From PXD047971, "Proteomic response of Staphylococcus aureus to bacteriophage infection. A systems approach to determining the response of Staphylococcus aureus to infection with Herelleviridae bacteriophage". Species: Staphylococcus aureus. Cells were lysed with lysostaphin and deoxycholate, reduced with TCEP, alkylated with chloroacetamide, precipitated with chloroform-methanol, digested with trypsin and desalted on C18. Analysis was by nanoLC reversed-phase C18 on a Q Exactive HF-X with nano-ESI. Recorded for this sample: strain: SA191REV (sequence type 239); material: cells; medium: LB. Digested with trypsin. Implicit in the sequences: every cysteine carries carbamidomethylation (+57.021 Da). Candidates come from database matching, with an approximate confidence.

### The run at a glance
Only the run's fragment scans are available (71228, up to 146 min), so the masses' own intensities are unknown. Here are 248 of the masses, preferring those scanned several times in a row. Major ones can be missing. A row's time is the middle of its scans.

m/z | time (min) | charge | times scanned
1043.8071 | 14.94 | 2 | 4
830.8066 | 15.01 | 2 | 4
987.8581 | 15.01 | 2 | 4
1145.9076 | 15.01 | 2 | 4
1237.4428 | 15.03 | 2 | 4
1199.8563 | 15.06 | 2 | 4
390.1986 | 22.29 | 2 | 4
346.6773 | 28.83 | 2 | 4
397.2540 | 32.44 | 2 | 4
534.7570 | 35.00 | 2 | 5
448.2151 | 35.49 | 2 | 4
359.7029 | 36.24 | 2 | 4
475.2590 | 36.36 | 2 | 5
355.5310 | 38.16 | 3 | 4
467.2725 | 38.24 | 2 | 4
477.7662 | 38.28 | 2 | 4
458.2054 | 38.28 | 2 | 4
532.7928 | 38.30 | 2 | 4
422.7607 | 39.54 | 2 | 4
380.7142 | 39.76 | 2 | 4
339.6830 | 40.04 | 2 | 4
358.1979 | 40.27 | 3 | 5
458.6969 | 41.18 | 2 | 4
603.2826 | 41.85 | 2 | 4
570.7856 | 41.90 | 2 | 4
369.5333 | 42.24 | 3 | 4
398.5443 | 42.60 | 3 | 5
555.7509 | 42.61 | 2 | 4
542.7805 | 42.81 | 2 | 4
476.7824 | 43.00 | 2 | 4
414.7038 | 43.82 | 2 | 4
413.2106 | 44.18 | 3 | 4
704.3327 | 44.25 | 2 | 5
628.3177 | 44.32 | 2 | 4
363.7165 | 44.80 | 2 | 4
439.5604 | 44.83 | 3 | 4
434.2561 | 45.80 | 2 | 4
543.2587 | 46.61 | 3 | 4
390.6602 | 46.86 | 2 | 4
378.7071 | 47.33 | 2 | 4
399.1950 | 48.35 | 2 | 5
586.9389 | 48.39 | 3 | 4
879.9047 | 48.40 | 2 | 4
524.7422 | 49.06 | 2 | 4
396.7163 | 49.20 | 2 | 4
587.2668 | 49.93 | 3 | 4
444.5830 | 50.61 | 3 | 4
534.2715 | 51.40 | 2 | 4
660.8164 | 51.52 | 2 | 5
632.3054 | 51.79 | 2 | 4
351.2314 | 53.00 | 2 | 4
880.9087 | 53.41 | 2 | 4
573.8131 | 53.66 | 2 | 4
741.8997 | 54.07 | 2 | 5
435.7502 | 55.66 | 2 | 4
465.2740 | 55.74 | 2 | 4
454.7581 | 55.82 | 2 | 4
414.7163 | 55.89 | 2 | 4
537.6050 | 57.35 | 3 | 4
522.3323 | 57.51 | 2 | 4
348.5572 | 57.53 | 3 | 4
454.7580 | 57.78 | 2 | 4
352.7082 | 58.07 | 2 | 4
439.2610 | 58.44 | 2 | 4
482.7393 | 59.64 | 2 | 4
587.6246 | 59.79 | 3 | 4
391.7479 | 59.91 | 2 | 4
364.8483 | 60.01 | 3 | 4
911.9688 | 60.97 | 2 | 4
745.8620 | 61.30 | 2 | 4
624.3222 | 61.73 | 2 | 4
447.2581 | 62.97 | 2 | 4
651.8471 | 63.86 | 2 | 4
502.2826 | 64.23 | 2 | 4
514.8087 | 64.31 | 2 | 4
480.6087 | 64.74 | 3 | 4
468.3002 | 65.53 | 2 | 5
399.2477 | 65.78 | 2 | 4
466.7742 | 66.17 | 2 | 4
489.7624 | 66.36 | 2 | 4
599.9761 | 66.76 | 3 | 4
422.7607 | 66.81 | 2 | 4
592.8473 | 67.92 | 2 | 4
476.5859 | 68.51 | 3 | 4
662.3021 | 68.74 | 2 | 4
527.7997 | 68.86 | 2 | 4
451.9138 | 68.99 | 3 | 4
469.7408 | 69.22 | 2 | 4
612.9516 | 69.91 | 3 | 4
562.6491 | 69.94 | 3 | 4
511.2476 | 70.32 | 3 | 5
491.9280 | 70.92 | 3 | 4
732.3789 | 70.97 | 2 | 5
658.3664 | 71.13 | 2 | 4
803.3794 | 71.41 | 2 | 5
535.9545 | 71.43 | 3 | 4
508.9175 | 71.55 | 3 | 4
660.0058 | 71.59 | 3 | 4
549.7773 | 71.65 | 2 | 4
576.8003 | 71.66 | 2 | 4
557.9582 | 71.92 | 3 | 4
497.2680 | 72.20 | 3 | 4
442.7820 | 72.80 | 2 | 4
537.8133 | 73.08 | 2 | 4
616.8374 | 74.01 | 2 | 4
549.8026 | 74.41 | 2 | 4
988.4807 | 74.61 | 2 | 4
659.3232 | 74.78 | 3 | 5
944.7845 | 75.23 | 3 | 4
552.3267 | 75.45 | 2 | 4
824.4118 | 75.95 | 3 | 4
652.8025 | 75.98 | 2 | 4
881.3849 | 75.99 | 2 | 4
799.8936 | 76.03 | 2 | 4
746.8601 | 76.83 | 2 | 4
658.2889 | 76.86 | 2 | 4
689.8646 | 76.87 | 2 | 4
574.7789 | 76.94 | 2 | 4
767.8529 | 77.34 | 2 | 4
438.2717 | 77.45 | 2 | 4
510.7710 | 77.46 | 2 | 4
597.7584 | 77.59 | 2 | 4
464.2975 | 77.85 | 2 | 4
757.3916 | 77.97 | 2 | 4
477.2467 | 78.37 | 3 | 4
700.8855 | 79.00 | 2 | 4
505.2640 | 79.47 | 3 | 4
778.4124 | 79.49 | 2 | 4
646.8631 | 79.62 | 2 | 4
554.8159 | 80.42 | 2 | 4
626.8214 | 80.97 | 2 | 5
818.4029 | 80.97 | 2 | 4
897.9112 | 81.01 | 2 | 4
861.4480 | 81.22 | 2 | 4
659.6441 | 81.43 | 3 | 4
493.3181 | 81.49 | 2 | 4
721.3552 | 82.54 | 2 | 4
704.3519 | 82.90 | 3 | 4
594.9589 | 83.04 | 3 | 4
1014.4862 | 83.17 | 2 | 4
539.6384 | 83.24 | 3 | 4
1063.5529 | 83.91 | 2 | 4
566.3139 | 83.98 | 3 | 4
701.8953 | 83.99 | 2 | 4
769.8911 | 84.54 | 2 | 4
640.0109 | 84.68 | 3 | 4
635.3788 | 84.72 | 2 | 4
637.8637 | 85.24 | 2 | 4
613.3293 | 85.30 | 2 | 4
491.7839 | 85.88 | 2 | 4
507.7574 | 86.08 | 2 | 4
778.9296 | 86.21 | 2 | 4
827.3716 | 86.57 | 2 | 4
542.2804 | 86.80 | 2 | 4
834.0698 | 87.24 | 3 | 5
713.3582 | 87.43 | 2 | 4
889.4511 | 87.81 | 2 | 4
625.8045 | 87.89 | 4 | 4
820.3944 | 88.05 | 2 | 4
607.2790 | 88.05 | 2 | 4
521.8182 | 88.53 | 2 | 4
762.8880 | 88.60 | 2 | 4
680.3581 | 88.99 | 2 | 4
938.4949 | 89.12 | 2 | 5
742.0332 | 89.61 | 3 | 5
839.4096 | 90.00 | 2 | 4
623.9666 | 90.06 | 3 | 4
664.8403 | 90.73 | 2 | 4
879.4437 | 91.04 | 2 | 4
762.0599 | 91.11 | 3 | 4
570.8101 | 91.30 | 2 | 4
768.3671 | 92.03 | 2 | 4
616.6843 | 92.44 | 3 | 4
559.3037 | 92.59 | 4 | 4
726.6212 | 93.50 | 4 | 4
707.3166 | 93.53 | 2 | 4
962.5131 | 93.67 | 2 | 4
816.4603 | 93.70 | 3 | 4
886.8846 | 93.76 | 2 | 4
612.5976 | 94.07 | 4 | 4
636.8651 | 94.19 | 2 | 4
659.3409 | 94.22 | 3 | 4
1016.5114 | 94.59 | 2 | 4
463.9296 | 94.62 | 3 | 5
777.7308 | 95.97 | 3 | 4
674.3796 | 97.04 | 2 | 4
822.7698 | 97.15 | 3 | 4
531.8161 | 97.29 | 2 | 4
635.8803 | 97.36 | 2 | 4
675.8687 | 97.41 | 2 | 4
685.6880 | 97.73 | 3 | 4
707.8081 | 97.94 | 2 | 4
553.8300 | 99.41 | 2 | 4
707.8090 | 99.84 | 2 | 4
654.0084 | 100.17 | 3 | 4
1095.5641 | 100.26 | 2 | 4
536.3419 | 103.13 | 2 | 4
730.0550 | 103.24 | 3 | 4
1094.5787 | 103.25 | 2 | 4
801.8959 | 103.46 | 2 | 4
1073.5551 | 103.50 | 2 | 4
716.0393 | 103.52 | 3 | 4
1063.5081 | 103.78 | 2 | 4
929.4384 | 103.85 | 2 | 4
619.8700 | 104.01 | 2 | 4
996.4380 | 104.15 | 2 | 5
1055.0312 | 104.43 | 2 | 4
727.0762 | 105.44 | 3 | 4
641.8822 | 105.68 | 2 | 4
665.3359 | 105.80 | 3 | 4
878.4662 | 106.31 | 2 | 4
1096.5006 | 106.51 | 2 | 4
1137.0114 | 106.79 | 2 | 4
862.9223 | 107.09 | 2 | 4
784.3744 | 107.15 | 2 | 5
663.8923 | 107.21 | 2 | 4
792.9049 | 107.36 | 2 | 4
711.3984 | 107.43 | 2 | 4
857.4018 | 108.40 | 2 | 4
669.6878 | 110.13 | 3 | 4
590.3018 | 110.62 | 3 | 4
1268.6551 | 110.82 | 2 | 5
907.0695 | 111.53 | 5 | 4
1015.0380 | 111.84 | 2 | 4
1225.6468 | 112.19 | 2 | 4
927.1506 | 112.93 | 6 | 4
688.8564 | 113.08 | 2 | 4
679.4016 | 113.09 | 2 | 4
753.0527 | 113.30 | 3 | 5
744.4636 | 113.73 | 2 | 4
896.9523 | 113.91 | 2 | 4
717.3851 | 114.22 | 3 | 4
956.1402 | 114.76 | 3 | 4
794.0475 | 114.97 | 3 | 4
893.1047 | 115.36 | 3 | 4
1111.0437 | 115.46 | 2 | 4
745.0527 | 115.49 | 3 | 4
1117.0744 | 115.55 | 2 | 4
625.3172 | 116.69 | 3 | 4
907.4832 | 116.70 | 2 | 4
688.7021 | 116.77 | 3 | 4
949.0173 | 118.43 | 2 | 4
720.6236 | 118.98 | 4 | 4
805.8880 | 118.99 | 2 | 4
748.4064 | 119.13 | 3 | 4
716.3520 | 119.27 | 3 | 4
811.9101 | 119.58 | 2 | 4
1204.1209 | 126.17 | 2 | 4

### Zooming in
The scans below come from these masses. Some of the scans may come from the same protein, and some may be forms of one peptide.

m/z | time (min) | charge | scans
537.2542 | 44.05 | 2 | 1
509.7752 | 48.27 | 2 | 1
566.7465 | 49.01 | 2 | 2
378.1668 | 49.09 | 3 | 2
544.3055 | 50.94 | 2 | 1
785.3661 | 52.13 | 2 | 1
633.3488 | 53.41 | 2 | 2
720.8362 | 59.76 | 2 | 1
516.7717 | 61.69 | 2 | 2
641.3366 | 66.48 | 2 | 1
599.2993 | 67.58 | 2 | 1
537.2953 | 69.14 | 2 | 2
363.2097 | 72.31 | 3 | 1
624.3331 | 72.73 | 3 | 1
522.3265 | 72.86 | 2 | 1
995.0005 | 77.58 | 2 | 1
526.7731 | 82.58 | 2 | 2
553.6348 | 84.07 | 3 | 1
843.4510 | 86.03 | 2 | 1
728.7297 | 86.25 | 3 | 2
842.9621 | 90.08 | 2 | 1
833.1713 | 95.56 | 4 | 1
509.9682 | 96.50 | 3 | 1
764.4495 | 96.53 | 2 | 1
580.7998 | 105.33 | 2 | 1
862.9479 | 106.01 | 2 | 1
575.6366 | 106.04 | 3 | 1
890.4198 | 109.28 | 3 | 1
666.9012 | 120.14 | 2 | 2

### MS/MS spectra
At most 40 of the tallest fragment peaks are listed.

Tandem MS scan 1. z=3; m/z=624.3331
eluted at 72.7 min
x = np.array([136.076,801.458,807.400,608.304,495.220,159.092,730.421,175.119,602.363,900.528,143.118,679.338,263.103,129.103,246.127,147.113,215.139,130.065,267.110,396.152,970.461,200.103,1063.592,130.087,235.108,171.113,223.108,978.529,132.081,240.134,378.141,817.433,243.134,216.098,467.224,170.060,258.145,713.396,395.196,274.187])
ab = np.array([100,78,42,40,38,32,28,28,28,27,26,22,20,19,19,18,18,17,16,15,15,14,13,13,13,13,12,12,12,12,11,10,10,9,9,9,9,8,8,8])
Peptide: HEEVIAQYVAQSQIVR at M+1 0.99
From: 2-dehydropantoate 2-reductase (panE_2, A0A8G2I004)
Explained peaks: Y immonium 136.08, int VA-CO 143.12, int VA 171.11, y1 175.12, int AQ 200.10, int QS 216.10, b2 267.11, y2 274.19, b3-H2O 378.14, b7-H2O++ 395.20, b3 396.15, a4 467.22, b4 495.22, y5 602.36, b5 608.30, b6 679.34, y6-NH3 713.40, y6 730.42, y7 801.46, b7 807.40, y8 900.53, b8 970.46, y9 1063.59

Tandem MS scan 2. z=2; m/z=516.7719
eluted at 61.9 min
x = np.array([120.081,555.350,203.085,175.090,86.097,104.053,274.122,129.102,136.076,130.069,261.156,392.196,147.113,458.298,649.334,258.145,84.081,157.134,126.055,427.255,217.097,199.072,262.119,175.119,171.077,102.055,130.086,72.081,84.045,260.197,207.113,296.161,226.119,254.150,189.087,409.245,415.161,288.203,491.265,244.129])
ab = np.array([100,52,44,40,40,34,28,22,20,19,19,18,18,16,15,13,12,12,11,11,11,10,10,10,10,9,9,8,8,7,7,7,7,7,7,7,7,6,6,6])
Peptide: ESFNPPTLK 0.98
From: Thymidylate synthase (thyA, P67046)
Explained peaks: E-H2O immonium 84.05, K-NH3 immonium 84.08, L/I immonium 86.10, a1 102.06, F immonium 120.08, y1-H2O 129.10, y1-NH3 130.09, y1 147.11, a2 189.09, b2-H2O 199.07, y2 260.20, int PPT 296.16, int PPTL 409.25, y4 458.30, y5 555.35

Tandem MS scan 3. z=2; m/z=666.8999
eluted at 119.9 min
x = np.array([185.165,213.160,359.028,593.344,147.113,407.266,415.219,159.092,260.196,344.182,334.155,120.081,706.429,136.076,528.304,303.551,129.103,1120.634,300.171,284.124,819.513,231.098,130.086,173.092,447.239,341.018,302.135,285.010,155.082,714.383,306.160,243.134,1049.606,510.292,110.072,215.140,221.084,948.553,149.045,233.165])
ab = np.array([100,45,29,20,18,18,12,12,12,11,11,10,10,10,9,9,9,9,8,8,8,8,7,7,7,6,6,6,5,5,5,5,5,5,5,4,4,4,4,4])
Peptide: LVATELLWFIK 0.99
From: Thymidylate synthase (thyA, P67046)
Explained peaks: F immonium 120.08, y1-H2O 129.10, y1-NH3 130.09, y1 147.11, int AT-H2O 155.08, W immonium 159.09, int AT 173.09, a2 185.17, b2 213.16, int EL-CO 215.14, int TE 231.10, int EL 243.13, y2 260.20, int ATE-H2O 284.12, int LW 300.17, int ATE 302.14, int WF-CO 306.16, int WF 334.16, int TEL 344.18, y3 407.27, int ATEL 415.22, int LWF 447.24, y4 593.34, y5 706.43, y6 819.51, y7 948.55, y8 1049.61, y9 1120.63

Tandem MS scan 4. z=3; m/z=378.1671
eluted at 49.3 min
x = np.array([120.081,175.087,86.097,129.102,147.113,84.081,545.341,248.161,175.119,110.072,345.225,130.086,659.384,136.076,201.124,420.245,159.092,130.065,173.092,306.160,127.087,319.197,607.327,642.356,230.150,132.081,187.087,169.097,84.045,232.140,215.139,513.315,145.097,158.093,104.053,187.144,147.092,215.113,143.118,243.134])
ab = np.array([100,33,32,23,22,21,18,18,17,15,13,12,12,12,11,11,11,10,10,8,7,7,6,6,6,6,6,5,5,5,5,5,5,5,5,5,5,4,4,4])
Peptide: GPDMTDFGHR 0.60
From: Thymidylate synthase (thyA, P67046), if the peptide is right
Explained peaks: M immonium 104.05, H immonium 110.07, F immonium 120.08, a2 127.09, y1-NH3 158.09, y1 175.12

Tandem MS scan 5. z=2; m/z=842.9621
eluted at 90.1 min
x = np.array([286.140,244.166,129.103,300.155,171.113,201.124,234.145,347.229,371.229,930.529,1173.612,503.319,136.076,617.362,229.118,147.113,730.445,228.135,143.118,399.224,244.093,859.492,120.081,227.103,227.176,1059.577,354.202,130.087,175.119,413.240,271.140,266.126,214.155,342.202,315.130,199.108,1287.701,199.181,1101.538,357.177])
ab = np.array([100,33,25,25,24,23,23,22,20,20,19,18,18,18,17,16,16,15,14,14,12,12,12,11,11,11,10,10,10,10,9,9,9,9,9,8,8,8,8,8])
Peptide: VADLLNEAELNGVISK 0.99
From: 2-dehydropantoate 2-reductase (panE_2, A0A8G2I004)
Explained peaks: y1-H2O 129.10, y1-NH3 130.09, a2 143.12, y1 147.11, b2 171.11, int LL-CO 199.18, int IS 201.12, int LL 227.18, int LN 228.14, int DL 229.12, y2 234.15, int NE 244.09, int NGV 271.14, b3 286.14, int ADL 300.16, int NEA 315.13, int DLL 342.20, y3 347.23, int LNE 357.18, a4 371.23, b4 399.22, int ADLL 413.24, y5 503.32, y6 617.36, y7 730.45, y8 859.49, y9 930.53, y10 1059.58, y11 1173.61

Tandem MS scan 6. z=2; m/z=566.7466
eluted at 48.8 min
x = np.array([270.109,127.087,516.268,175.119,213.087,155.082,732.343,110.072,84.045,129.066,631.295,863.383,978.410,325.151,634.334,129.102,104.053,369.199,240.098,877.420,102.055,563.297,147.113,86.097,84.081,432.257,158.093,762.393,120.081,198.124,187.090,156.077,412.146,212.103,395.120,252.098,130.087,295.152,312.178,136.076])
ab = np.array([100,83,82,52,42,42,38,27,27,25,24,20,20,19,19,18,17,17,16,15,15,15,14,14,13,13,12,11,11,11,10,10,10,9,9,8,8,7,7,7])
Peptide: GPDMTDFGHR 0.99
From: Thymidylate synthase (thyA, P67046)
Explained peaks: M immonium 104.05, H immonium 110.07, F immonium 120.08, a2 127.09, b2 155.08, y1-NH3 158.09, y1 175.12, int PD 213.09, b3-H2O 252.10, b3 270.11, y2-NH3 295.15, y2 312.18, y3 369.20, y4 516.27, y5 631.30, y6 732.34, y7 863.38, y8 978.41

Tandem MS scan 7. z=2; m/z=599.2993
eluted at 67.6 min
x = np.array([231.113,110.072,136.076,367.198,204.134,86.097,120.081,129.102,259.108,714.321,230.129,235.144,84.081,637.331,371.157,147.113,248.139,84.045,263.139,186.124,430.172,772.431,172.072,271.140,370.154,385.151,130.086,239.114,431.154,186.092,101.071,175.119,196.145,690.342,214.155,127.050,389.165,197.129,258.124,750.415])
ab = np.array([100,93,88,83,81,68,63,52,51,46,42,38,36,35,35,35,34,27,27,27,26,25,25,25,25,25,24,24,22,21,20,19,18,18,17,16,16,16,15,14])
Peptide: QFGDLGNVYGK 0.99
From: Thymidylate synthase (thyA, P67046)
Explained peaks: Q-NH3 immonium 84.05, K-NH3 immonium 84.08, L/I immonium 86.10, a1 101.07, F immonium 120.08, y1-H2O 129.10, y1-NH3 130.09, Y immonium 136.08, y1 147.11, int GN 172.07, y2-H2O 186.12, y2 204.13, int VY-CO 235.14, a2 248.14, b2-H2O 258.12, b2-NH3 259.11, int VY 263.14, int GNV 271.14, y3 367.20, b4-H2O 430.17, b4-NH3 431.15, y6 637.33, b7-H2O 714.32, y7 750.42

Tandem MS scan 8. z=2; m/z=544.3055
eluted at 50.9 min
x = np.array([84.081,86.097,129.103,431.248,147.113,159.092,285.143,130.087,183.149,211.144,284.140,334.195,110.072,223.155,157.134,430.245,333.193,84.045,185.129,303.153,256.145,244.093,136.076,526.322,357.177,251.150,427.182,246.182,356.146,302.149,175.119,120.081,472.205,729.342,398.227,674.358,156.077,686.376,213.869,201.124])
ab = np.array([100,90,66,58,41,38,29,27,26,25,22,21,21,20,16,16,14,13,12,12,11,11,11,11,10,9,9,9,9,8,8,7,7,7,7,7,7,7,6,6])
Peptide: KEDIDQLVK 0.90
From: Carbamoyl phosphate synthase small chain (carA, P63729)
Explained peaks: E-H2O immonium 84.05, K-NH3 immonium 84.08, L/I immonium 86.10, y1-H2O 129.10, y1-NH3 130.09, y1 147.11, y2 246.18, b3-NH3 356.15, int IDQ 357.18, int DIDQ 472.21, b6 729.34

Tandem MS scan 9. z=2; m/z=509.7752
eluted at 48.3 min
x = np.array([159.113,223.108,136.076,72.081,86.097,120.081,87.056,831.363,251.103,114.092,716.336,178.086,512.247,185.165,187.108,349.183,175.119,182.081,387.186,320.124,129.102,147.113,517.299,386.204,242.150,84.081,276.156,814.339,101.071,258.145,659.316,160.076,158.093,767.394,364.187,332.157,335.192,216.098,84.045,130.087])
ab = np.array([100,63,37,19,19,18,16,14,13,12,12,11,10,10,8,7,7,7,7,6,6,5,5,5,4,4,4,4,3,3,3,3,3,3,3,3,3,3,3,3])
Peptide: NEVEIVSTK 0.55; or TLGDDIKEK 0.15
From: Carbamoyl phosphate synthase small chain (carA, P63729), if the peptide is right
Explained peaks, taking the likeliest candidate: V immonium 72.08, E-H2O immonium 84.05, K-NH3 immonium 84.08, L/I immonium 86.10, a1 87.06, y1-H2O 129.10, y1-NH3 130.09, y1 147.11, a2 216.10, y3 335.19

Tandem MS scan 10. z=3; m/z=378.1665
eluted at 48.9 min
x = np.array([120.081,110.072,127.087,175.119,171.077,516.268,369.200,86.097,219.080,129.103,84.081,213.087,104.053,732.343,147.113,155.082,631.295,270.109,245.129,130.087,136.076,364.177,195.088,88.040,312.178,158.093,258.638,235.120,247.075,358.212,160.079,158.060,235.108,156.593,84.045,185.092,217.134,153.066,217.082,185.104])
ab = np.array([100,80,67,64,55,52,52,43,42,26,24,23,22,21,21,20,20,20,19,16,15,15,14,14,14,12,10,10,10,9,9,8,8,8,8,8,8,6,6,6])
The same neutral mass as scan 6, at another charge and at about the same time. Recurring here: that scan's b2, b3, y1, y2, y3, y4, y5 and y6.
Peptide: GPDMTDFGHR 0.99
From: Thymidylate synthase (thyA, P67046)
Explained peaks: D immonium 88.04, M immonium 104.05, H immonium 110.07, F immonium 120.08, a2 127.09, b2 155.08, y2++ 156.59, y1-NH3 158.09, y1 175.12, int PD-CO 185.09, y3++ 185.10, int GH 195.09, int PD 213.09, int TD 217.08, int DM-CO 219.08, int DM 247.08, y4++ 258.64, b3 270.11, y2 312.18, y3 369.20, y4 516.27, y5 631.30, y6 732.34

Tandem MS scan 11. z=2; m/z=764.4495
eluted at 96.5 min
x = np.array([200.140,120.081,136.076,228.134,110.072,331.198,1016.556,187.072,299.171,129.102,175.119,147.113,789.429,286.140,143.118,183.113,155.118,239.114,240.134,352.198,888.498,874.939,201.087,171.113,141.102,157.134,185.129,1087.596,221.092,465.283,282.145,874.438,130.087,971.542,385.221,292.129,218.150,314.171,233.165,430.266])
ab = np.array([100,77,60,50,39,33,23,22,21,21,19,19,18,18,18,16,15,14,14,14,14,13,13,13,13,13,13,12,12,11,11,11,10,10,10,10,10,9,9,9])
Peptide: NIASYALLTHLIAK 0.50
From: Thymidylate synthase (thyA, P67046), if the peptide is right
Explained peaks: H immonium 110.07, y1-H2O 129.10, y1-NH3 130.09, Y immonium 136.08, y1 147.11, a2 200.14, y2 218.15, b2 228.13, b3-NH3 282.15, b3 299.17, int LTH 352.20, int LLTH 465.28

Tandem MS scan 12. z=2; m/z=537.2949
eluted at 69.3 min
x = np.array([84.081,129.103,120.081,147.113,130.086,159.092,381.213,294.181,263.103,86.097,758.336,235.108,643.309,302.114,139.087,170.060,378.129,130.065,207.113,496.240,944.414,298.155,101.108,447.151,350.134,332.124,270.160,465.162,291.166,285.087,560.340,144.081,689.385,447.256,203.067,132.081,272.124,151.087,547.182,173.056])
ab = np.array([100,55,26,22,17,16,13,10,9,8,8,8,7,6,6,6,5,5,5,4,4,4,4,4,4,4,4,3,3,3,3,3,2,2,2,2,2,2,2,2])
Peptide: no peptide assigned
Some peaks fit a peptide that may have been co-isolated: KWDFDSFK, 2+, precursor 536.76. Ions: y1 147.11, y2 294.18, y3 381.21, y4 496.24, y5 643.31, y6 758.34, y7 944.41

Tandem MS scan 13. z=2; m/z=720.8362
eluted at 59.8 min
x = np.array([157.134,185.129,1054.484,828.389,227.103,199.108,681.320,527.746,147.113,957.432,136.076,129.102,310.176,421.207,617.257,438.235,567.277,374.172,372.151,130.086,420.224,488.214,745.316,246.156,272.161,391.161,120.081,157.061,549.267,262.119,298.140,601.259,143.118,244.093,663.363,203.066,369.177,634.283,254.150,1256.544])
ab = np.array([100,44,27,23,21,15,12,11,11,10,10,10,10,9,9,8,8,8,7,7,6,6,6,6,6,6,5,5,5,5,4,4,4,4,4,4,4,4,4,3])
Peptide: ALSDPEFNEQYK 0.99
From: Thymidylate synthase (thyA, P67046)
Explained peaks: F immonium 120.08, y1-H2O 129.10, y1-NH3 130.09, Y immonium 136.08, y1 147.11, a2 157.13, b2 185.13, int PE-CO 199.11, int SD 203.07, int PE 227.10, int NE 244.09, b3-H2O 254.15, int FN 262.12, b3 272.16, y2 310.18, b4-H2O 369.18, int NEQ 372.15, int PEF 374.17, int EFN 391.16, y3-H2O 420.22, y3-NH3 421.21, y3 438.24, int PEFN 488.21, y8++ 527.75, y4-H2O 549.27, y4 567.28, int PEFNE 617.26, y5 681.32, int PEFNEQ 745.32, y6 828.39, y7 957.43, y8 1054.48, y10 1256.54

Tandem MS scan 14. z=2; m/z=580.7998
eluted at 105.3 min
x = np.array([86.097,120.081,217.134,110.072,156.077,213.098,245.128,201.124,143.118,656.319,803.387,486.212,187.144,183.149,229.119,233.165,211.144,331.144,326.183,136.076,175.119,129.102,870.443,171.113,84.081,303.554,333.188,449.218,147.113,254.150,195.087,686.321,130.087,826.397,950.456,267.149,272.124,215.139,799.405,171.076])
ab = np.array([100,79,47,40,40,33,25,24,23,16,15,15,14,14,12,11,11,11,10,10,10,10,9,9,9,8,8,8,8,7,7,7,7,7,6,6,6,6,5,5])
Peptide: IPFFGICLGH 0.99
From: Carbamoyl phosphate synthase small chain (carA, P63729)
Explained peaks: L/I immonium 86.10, H immonium 110.07, F immonium 120.08, int GI-CO 143.12, y1 156.08, int GI 171.11, a2 183.15, y2-H2O 195.09, b2 211.14, y2 213.10, int PF-CO 217.13, int PF 245.13, y3 326.18, int GIC 331.14, int PFFG 449.22, y4 486.21, y6 656.32, y7 803.39, y8 950.46

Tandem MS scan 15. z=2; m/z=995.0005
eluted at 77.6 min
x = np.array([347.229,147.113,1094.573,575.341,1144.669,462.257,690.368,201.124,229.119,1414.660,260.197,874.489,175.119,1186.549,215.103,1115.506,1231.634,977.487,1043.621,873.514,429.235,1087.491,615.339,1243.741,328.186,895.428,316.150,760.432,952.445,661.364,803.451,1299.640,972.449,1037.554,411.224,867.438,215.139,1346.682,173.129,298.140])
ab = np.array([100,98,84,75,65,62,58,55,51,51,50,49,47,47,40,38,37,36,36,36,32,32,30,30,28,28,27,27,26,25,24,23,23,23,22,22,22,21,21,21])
Peptide: VDITSQNHGYAIDIDSLK 0.99
From: Carbamoyl phosphate synthase small chain (carA, P63729)
Explained peaks: y1 147.11, int SL-CO 173.13, int SL 201.12, b2 215.10, int IT 215.14, int DI 229.12, y2 260.20, int IDS-H2O 298.14, int IDS 316.15, b3 328.19, y3 347.23, b4-H2O 411.22, b4 429.24, y4 462.26, y5 575.34, y6 690.37, y7 803.45, a8 867.44, y8 874.49, b8 895.43, b9 952.45, y9 1037.55, y10 1094.57, b10 1115.51, b11 1186.55, y11 1231.63, b12 1299.64, b13 1414.66

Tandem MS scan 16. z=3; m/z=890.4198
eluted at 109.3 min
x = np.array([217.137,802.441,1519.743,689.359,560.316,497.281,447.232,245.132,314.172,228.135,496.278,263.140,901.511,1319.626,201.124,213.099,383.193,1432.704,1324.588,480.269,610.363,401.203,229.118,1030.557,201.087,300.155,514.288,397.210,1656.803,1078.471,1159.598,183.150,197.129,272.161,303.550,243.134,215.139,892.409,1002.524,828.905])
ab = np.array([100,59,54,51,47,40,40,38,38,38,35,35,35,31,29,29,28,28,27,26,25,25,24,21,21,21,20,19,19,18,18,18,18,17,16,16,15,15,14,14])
Peptide: MLNSFDAAYHSLCEEVLEIGNTR 0.99
From: Thymidylate synthase (thyA, P67046)
Explained peaks: int SL 201.12, int LE-CO 215.14, a2 217.14, int LN 228.14, int EV 229.12, int LE 243.13, b2 245.13, int EIG 300.16, y4 447.23, y5 560.32, y6 689.36, y7 802.44, y14++ 828.91, y8 901.51, y9 1030.56, y10 1159.60, y11 1319.63, y12 1432.70, y13 1519.74, y14 1656.80

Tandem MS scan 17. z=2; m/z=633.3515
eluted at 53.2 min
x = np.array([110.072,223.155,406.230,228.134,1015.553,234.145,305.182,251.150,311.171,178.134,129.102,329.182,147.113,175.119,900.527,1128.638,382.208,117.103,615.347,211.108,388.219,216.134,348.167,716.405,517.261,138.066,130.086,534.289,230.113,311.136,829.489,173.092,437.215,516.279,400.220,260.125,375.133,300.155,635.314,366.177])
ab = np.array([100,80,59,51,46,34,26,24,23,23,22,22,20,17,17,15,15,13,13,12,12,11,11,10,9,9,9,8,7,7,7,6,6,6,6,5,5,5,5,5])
Peptide: HIDAIQTQLAR 0.99
From: Thymidylate synthase (thyA, P67046)
Explained peaks: H immonium 110.07, y1 175.12, a2 223.16, int QT 230.11, b2 251.15, int IDA 300.16, b3-H2O 348.17, b3 366.18, b4 437.22, y6 716.41, y7 829.49, y8 900.53, y9 1015.55, y10 1128.64

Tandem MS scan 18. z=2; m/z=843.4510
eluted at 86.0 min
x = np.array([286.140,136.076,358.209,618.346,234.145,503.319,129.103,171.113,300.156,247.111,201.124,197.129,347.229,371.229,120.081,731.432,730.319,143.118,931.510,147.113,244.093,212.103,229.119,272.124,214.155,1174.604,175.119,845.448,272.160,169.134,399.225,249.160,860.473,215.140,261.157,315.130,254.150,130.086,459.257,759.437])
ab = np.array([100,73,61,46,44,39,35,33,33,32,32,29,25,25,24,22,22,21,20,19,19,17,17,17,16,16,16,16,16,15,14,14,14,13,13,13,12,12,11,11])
Against scan 5, the neutral mass is about 0.98 Da heavier. Recurring here: scan 5's b2, b3, b4, y1, y2, y3 and y5. Shifted by that mass: scan 5's y6 to 618.35, y7 to 731.43, y8 to 860.47, y9 to 931.51, y11 to 1174.60.
Peptide: VADLLNEAELN(+0.98)GVISK 0.99
From: 2-dehydropantoate 2-reductase (panE_2, A0A8G2I004)
Explained peaks: y1-H2O 129.10, y1-NH3 130.09, a2 143.12, y1 147.11, b2 171.11, int IS 201.12, int DL 229.12, y2 234.15, int NE 244.09, int N(+0.98)GV 272.12, b3 286.14, int ADL 300.16, int NEA 315.13, y3 347.23, a4 371.23, b4 399.23, y5 503.32, y6 618.35, y7 731.43, y8 860.47, y9 931.51, y11 1174.60

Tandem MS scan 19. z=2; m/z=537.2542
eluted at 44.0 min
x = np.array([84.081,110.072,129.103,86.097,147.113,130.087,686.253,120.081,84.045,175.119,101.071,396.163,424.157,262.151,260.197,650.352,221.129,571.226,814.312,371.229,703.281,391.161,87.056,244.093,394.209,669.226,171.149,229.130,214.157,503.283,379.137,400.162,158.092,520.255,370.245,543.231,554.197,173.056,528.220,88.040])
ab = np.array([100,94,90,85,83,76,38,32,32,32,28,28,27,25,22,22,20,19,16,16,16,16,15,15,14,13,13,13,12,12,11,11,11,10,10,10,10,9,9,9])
Peptide: DGNHFDQLK 0.99
From: Thymidylate synthase (thyA, P67046)
Explained peaks: Q-NH3 immonium 84.05, K-NH3 immonium 84.08, L/I immonium 86.10, N immonium 87.06, a1 88.04, Q immonium 101.07, H immonium 110.07, F immonium 120.08, y1-H2O 129.10, y1-NH3 130.09, y1 147.11, b2 173.06, int DQ 244.09, y2 260.20, y3-H2O 370.25, y3-NH3 371.23, int FDQ 391.16, y6++ 394.21, a4 396.16, int HFD 400.16, b4 424.16, y4 503.28, int HFDQ 528.22, a5 543.23, b5-NH3 554.20, b5 571.23, y5 650.35, b6-NH3 669.23, b6 686.25, b7 814.31

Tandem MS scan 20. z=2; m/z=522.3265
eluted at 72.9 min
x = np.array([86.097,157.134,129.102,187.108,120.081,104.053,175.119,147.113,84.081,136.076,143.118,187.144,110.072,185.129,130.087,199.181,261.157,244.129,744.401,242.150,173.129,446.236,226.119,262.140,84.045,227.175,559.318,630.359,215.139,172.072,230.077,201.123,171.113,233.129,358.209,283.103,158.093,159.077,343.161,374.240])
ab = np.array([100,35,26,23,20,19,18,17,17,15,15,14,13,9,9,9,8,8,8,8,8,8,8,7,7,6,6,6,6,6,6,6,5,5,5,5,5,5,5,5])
Peptide: AIGVLTGIATK 0.35
From: HAD family hydrolase (QU38_09790, A0AA40MHR1), if the peptide is right
Explained peaks: K-NH3 immonium 84.08, L/I immonium 86.10, y1-H2O 129.10, y1-NH3 130.09, y1 147.11, a2 157.13, b2 185.13, b3 242.15

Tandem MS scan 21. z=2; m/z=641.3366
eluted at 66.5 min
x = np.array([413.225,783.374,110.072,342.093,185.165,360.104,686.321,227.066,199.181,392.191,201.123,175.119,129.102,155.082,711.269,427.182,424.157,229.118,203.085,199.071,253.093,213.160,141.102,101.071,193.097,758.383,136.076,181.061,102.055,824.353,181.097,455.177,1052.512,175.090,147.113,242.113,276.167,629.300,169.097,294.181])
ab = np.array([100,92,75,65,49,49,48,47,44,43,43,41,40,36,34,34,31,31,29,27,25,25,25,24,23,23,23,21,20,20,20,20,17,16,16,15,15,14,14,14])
Peptide: GYQLGIVTSDTK 0.60; or KSNDTIVETFK 0.10
From: HAD family hydrolase (QU38_09790, A0AA40MHR1), if the peptide is right
Explained peaks, taking the likeliest candidate: Q immonium 101.07, y1-H2O 129.10, Y immonium 136.08, y1 147.11, a2 193.10, b2-H2O 203.09

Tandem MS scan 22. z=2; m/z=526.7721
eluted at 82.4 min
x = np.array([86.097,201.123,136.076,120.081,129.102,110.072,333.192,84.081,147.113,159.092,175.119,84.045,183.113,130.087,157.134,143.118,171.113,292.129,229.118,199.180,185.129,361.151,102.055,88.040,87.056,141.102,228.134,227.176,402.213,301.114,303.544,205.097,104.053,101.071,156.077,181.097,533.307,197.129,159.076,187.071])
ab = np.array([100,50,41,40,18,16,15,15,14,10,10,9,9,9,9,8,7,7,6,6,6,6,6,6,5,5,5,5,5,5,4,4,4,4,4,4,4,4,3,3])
Peptide: DLYQSIWK 0.90
From: 2-dehydropantoate 2-reductase (panE_2, A0A8G2I004)
Explained peaks: Q-NH3 immonium 84.05, K-NH3 immonium 84.08, L/I immonium 86.10, a1 88.04, Q immonium 101.07, y1-H2O 129.10, y1-NH3 130.09, Y immonium 136.08, y1 147.11, W immonium 159.09, a2 201.12, b2 229.12, int YQ 292.13, y2 333.19, y4 533.31

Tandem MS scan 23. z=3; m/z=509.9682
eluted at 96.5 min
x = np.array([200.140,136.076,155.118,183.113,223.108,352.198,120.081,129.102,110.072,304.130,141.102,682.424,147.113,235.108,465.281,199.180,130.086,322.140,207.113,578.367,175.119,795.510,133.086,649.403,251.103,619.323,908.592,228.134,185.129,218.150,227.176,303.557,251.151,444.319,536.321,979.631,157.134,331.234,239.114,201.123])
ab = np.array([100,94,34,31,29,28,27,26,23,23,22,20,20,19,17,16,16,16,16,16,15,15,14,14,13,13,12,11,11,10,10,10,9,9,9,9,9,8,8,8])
Peptide: NIASYALLTHLIAK 0.99
From: Thymidylate synthase (thyA, P67046)
Explained peaks: H immonium 110.07, y1-H2O 129.10, y1-NH3 130.09, Y immonium 136.08, y1 147.11, int IA-CO 157.13, int IA 185.13, int LL-CO 199.18, a2 200.14, y2-NH3 201.12, int YA-CO 207.11, y2 218.15, int SY-CO 223.11, int LL 227.18, b2 228.13, int YA 235.11, int TH 239.11, int SY 251.10, int HL 251.15, int ASY-H2O 304.13, int ASY 322.14, y3 331.23, int LTH 352.20, y4 444.32, int LLTH 465.28, y6 682.42, y7 795.51, y8 908.59, y9 979.63

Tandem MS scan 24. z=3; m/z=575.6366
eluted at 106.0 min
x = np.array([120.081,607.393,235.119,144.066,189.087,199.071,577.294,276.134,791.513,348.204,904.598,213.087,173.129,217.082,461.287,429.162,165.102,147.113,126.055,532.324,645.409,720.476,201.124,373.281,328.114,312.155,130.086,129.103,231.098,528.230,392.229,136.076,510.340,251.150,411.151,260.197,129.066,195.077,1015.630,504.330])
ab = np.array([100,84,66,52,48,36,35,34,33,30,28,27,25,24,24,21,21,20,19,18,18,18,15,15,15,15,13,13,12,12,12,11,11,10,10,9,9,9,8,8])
Peptide: IPSIEPTFGAAFEAFK 0.60
From: Guanine permease (CV021_17900, A0A7Z1MWQ0), if the peptide is right
Explained peaks: F immonium 120.08, y1-H2O 129.10, y1-NH3 130.09, y1 147.11
Further peaks fit a co-eluting peptide: DTETVFQLALPHLIK, 3+, precursor 575.66. Ions: b2 217.08, y2 260.20, y3 373.28, y4 510.34, y5 607.39, y6 720.48, y7 791.51, y8 904.60

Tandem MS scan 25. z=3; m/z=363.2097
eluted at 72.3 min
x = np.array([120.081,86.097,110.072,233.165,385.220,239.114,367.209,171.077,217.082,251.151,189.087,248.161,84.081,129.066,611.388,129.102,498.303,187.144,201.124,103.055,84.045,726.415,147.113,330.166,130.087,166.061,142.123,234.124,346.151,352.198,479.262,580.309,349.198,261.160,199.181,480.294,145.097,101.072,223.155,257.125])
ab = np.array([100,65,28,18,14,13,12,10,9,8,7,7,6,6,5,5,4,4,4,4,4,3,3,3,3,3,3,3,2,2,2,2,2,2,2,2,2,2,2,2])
Peptide: FITDLIHTK 0.99
From: 2-dehydropantoate 2-reductase (panE_2, A0A8G2I004)
Explained peaks: K-NH3 immonium 84.08, L/I immonium 86.10, H immonium 110.07, F immonium 120.08, y1-H2O 129.10, y1-NH3 130.09, y1 147.11, int TD-CO 189.09, int TD 217.08, int IH-CO 223.16, a2 233.17, int HT 239.11, y2 248.16, int IH 251.15, b2 261.16, int ITD 330.17, int IHT 352.20, y3-H2O 367.21, y3 385.22, int DLIH 479.26, y4-H2O 480.29, y4 498.30, y5 611.39, y6 726.42

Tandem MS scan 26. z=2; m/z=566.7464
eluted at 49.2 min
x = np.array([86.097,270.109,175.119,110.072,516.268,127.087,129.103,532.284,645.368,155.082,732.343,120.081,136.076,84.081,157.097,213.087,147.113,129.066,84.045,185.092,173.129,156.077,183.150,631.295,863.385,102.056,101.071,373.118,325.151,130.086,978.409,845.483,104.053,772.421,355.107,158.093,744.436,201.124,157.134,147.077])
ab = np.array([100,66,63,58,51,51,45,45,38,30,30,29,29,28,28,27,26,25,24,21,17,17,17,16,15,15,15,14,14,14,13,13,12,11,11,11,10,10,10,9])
The same precursor as scan 6 and at about the same time. Recurring here: that scan's b2, b3, y1, y4, y5, y6, y7 and y8.
Peptide: GPDMTDFGHR 0.99
From: Thymidylate synthase (thyA, P67046)
Explained peaks: M immonium 104.05, H immonium 110.07, F immonium 120.08, a2 127.09, b2 155.08, y1-NH3 158.09, y1 175.12, int PD-CO 185.09, int PD 213.09, b3 270.11, y4 516.27, y5 631.30, y6 732.34, y7 863.39, y8 978.41

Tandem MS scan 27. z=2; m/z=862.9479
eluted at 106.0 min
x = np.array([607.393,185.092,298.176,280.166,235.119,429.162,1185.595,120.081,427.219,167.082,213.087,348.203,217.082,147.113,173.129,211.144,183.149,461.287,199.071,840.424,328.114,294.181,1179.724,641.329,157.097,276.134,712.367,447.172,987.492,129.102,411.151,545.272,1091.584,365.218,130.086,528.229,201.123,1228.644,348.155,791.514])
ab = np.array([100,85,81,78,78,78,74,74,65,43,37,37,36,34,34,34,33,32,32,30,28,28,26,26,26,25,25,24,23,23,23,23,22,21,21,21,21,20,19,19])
Peptide: IPSIEPTFGAAFEAFK 0.99
From: Guanine permease (CV021_17900, A0A7Z1MWQ0)
Explained peaks: F immonium 120.08, y1-H2O 129.10, y1-NH3 130.09, y1 147.11, a2 183.15, b2 211.14, int FGA 276.13, b3-H2O 280.17, y2 294.18, b3 298.18, int AFE 348.16, y3 365.22, int PSIE 427.22, int PTFGAA 545.27, y5 641.33, y6 712.37, y8 840.42, y9 987.49, y11 1185.60

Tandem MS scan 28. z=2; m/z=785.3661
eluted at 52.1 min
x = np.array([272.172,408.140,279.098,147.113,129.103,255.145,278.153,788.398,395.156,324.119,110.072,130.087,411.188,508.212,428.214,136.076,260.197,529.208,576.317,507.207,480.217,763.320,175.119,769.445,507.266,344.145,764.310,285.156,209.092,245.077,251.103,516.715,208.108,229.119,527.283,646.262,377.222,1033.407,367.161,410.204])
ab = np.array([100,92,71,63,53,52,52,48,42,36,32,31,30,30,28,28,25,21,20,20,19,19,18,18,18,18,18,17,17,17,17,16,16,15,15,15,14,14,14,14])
Peptide: no confident match

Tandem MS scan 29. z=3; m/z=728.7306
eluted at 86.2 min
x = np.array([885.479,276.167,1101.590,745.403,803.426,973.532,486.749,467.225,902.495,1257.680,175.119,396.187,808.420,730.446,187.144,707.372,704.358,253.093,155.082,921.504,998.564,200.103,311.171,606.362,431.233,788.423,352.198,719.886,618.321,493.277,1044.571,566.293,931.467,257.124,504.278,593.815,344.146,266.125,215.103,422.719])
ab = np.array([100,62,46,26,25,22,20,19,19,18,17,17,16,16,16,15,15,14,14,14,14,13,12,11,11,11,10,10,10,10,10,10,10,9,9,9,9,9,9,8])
Peptide: TLHDVLELHQIPGIAGVDTR 0.99
From: Carbamoyl phosphate synthase small chain (carA, P63729)
Explained peaks: int PG 155.08, y1 175.12, a2 187.14, int DV 215.10, int HD 253.09, int HQ 266.13, y2 276.17, b3 352.20, b4 467.23, int LELH 493.28, b5 566.29, b10++ 593.82, y6 618.32, y8 788.42, b7 808.42, y9 885.48, b8 921.50, y10 998.56
Further peaks fit a co-eluting peptide: QAGVGAAVVAELSER, 2+, precursor 728.89. Ions: b2 200.10, b3 257.12, y4 504.28, y6 704.36, y7 803.43, y8 902.50, y9 973.53, y10 1044.57, y11 1101.59, y13 1257.68

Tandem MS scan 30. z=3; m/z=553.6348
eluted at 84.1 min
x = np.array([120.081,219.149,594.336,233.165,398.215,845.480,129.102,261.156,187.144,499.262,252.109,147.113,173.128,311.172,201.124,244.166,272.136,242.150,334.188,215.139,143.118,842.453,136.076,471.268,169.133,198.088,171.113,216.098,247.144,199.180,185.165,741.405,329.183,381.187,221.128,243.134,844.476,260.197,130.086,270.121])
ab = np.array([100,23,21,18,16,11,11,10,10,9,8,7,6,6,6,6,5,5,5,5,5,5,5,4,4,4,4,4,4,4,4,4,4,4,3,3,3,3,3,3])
Peptide: FVQSLLETFPVHNK 0.99
From: HAD family hydrolase (QU38_09790, A0AA40MHR1)
Explained peaks: F immonium 120.08, y1-H2O 129.10, y1-NH3 130.09, y1 147.11, int SL-CO 173.13, int QS-H2O 198.09, int SL 201.12, int LE-CO 215.14, int QS 216.10, a2 219.15, int LE 243.13, b2 247.14, int HN 252.11, y2 261.16, int QSL-H2O 311.17, int QSL 329.18, int PVH 334.19, y3-NH3 381.19, y3 398.22, y5 594.34, y6 741.41, y7 842.45

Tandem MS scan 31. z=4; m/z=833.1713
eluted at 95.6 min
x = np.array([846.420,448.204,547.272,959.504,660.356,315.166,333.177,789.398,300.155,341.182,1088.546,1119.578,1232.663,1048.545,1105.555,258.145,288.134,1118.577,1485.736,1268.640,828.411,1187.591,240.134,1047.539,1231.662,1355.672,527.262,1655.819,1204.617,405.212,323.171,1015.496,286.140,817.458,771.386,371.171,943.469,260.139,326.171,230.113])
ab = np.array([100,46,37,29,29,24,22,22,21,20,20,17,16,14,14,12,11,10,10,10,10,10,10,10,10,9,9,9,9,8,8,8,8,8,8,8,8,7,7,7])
Peptide: GVTTWTAGLESPGHSHLLGSGPVEIGELVDEGK 0.90
From: 2-dehydropantoate 2-reductase (panE_2, A0A8G2I004)
Explained peaks: int TAG 230.11, b3-H2O 240.13, b3 258.15, int TW-CO 260.14, int TW 288.13, int GLE 300.16, y3-H2O 315.17, int PVE 326.17, y3 333.18, b4-H2O 341.18, y4 448.20, b5-H2O 527.26, y5 547.27, y6 660.36, y7-H2O 771.39, y7 789.40, y8-H2O 828.41, y8 846.42, y9 959.50, y10 1088.55, y22-NH3++ 1105.56, y15 1485.74

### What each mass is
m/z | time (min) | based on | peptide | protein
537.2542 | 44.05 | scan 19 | DGNHFDQLK | thyA
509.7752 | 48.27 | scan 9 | NEVEIVSTK (uncertain) | carA, if the peptide is right
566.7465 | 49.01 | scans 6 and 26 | GPDMTDFGHR | thyA
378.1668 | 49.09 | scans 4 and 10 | GPDMTDFGHR | thyA
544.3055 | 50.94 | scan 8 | KEDIDQLVK | carA
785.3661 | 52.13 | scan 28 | unknown | -
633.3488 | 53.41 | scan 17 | HIDAIQTQLAR | thyA
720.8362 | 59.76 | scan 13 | ALSDPEFNEQYK | thyA
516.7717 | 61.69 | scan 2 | ESFNPPTLK | thyA
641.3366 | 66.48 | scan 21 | GYQLGIVTSDTK (uncertain) | HAD family hydrolase (A0AA40MHR1), if the peptide is right
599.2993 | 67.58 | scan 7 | QFGDLGNVYGK | thyA
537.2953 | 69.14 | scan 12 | unknown | -
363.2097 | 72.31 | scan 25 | FITDLIHTK | 2-dehydropantoate 2-reductase (A0A8G2I004)
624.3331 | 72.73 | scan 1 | HEEVIAQYVAQSQIVR at M+1 | 2-dehydropantoate 2-reductase (A0A8G2I004)
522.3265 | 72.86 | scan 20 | AIGVLTGIATK (only a guess) | HAD family hydrolase (A0AA40MHR1), if the peptide is right
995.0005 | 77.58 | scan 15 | VDITSQNHGYAIDIDSLK | carA
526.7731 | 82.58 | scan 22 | DLYQSIWK | 2-dehydropantoate 2-reductase (A0A8G2I004)
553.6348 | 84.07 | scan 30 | FVQSLLETFPVHNK | HAD family hydrolase (A0AA40MHR1)
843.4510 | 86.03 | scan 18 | VADLLNEAELN(+0.98)GVISK | 2-dehydropantoate 2-reductase (A0A8G2I004)
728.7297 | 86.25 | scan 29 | TLHDVLELHQIPGIAGVDTR | carA
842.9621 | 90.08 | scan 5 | VADLLNEAELNGVISK | 2-dehydropantoate 2-reductase (A0A8G2I004)
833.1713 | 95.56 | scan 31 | GVTTWTAGLESPGHSHLLGSGPVEIGELVDEGK | 2-dehydropantoate 2-reductase (A0A8G2I004)
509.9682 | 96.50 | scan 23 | NIASYALLTHLIAK | thyA
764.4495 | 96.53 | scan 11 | NIASYALLTHLIAK (uncertain) | thyA, if the peptide is right
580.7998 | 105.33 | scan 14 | IPFFGICLGH | carA
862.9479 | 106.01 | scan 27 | IPSIEPTFGAAFEAFK | Guanine permease (A0A7Z1MWQ0)
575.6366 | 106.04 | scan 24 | IPSIEPTFGAAFEAFK (uncertain) | Guanine permease (A0A7Z1MWQ0), if the peptide is right
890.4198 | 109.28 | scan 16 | MLNSFDAAYHSLCEEVLEIGNTR | thyA
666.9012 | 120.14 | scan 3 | LVATELLWFIK | thyA

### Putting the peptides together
- Scans 1, 5, 18, 22, 25 and 31: 5 peptides of 2-dehydropantoate 2-reductase (panE_2, A0A8G2I004). These scans cover residues 109-157, 163-186 and 295-303 of its 311 residues.
- Scans 2, 3, 6, 7, 10, 13, 16, 17, 19, 23 and 26: 9 peptides of Thymidylate synthase (thyA, P67046). These scans cover residues 1-23, 59-69, 101-122, 141-151, 160-168, 232-245 and 267-286 of its 318 residues. Scans 4 and 11 may belong here too.
- Scans 8, 14, 15 and 29: 4 peptides of Carbamoyl phosphate synthase small chain (carA, P63729). These scans cover residues 97-116, 136-144, 242-251 and 284-301 of its 366 residues. Scan 9 may belong here too.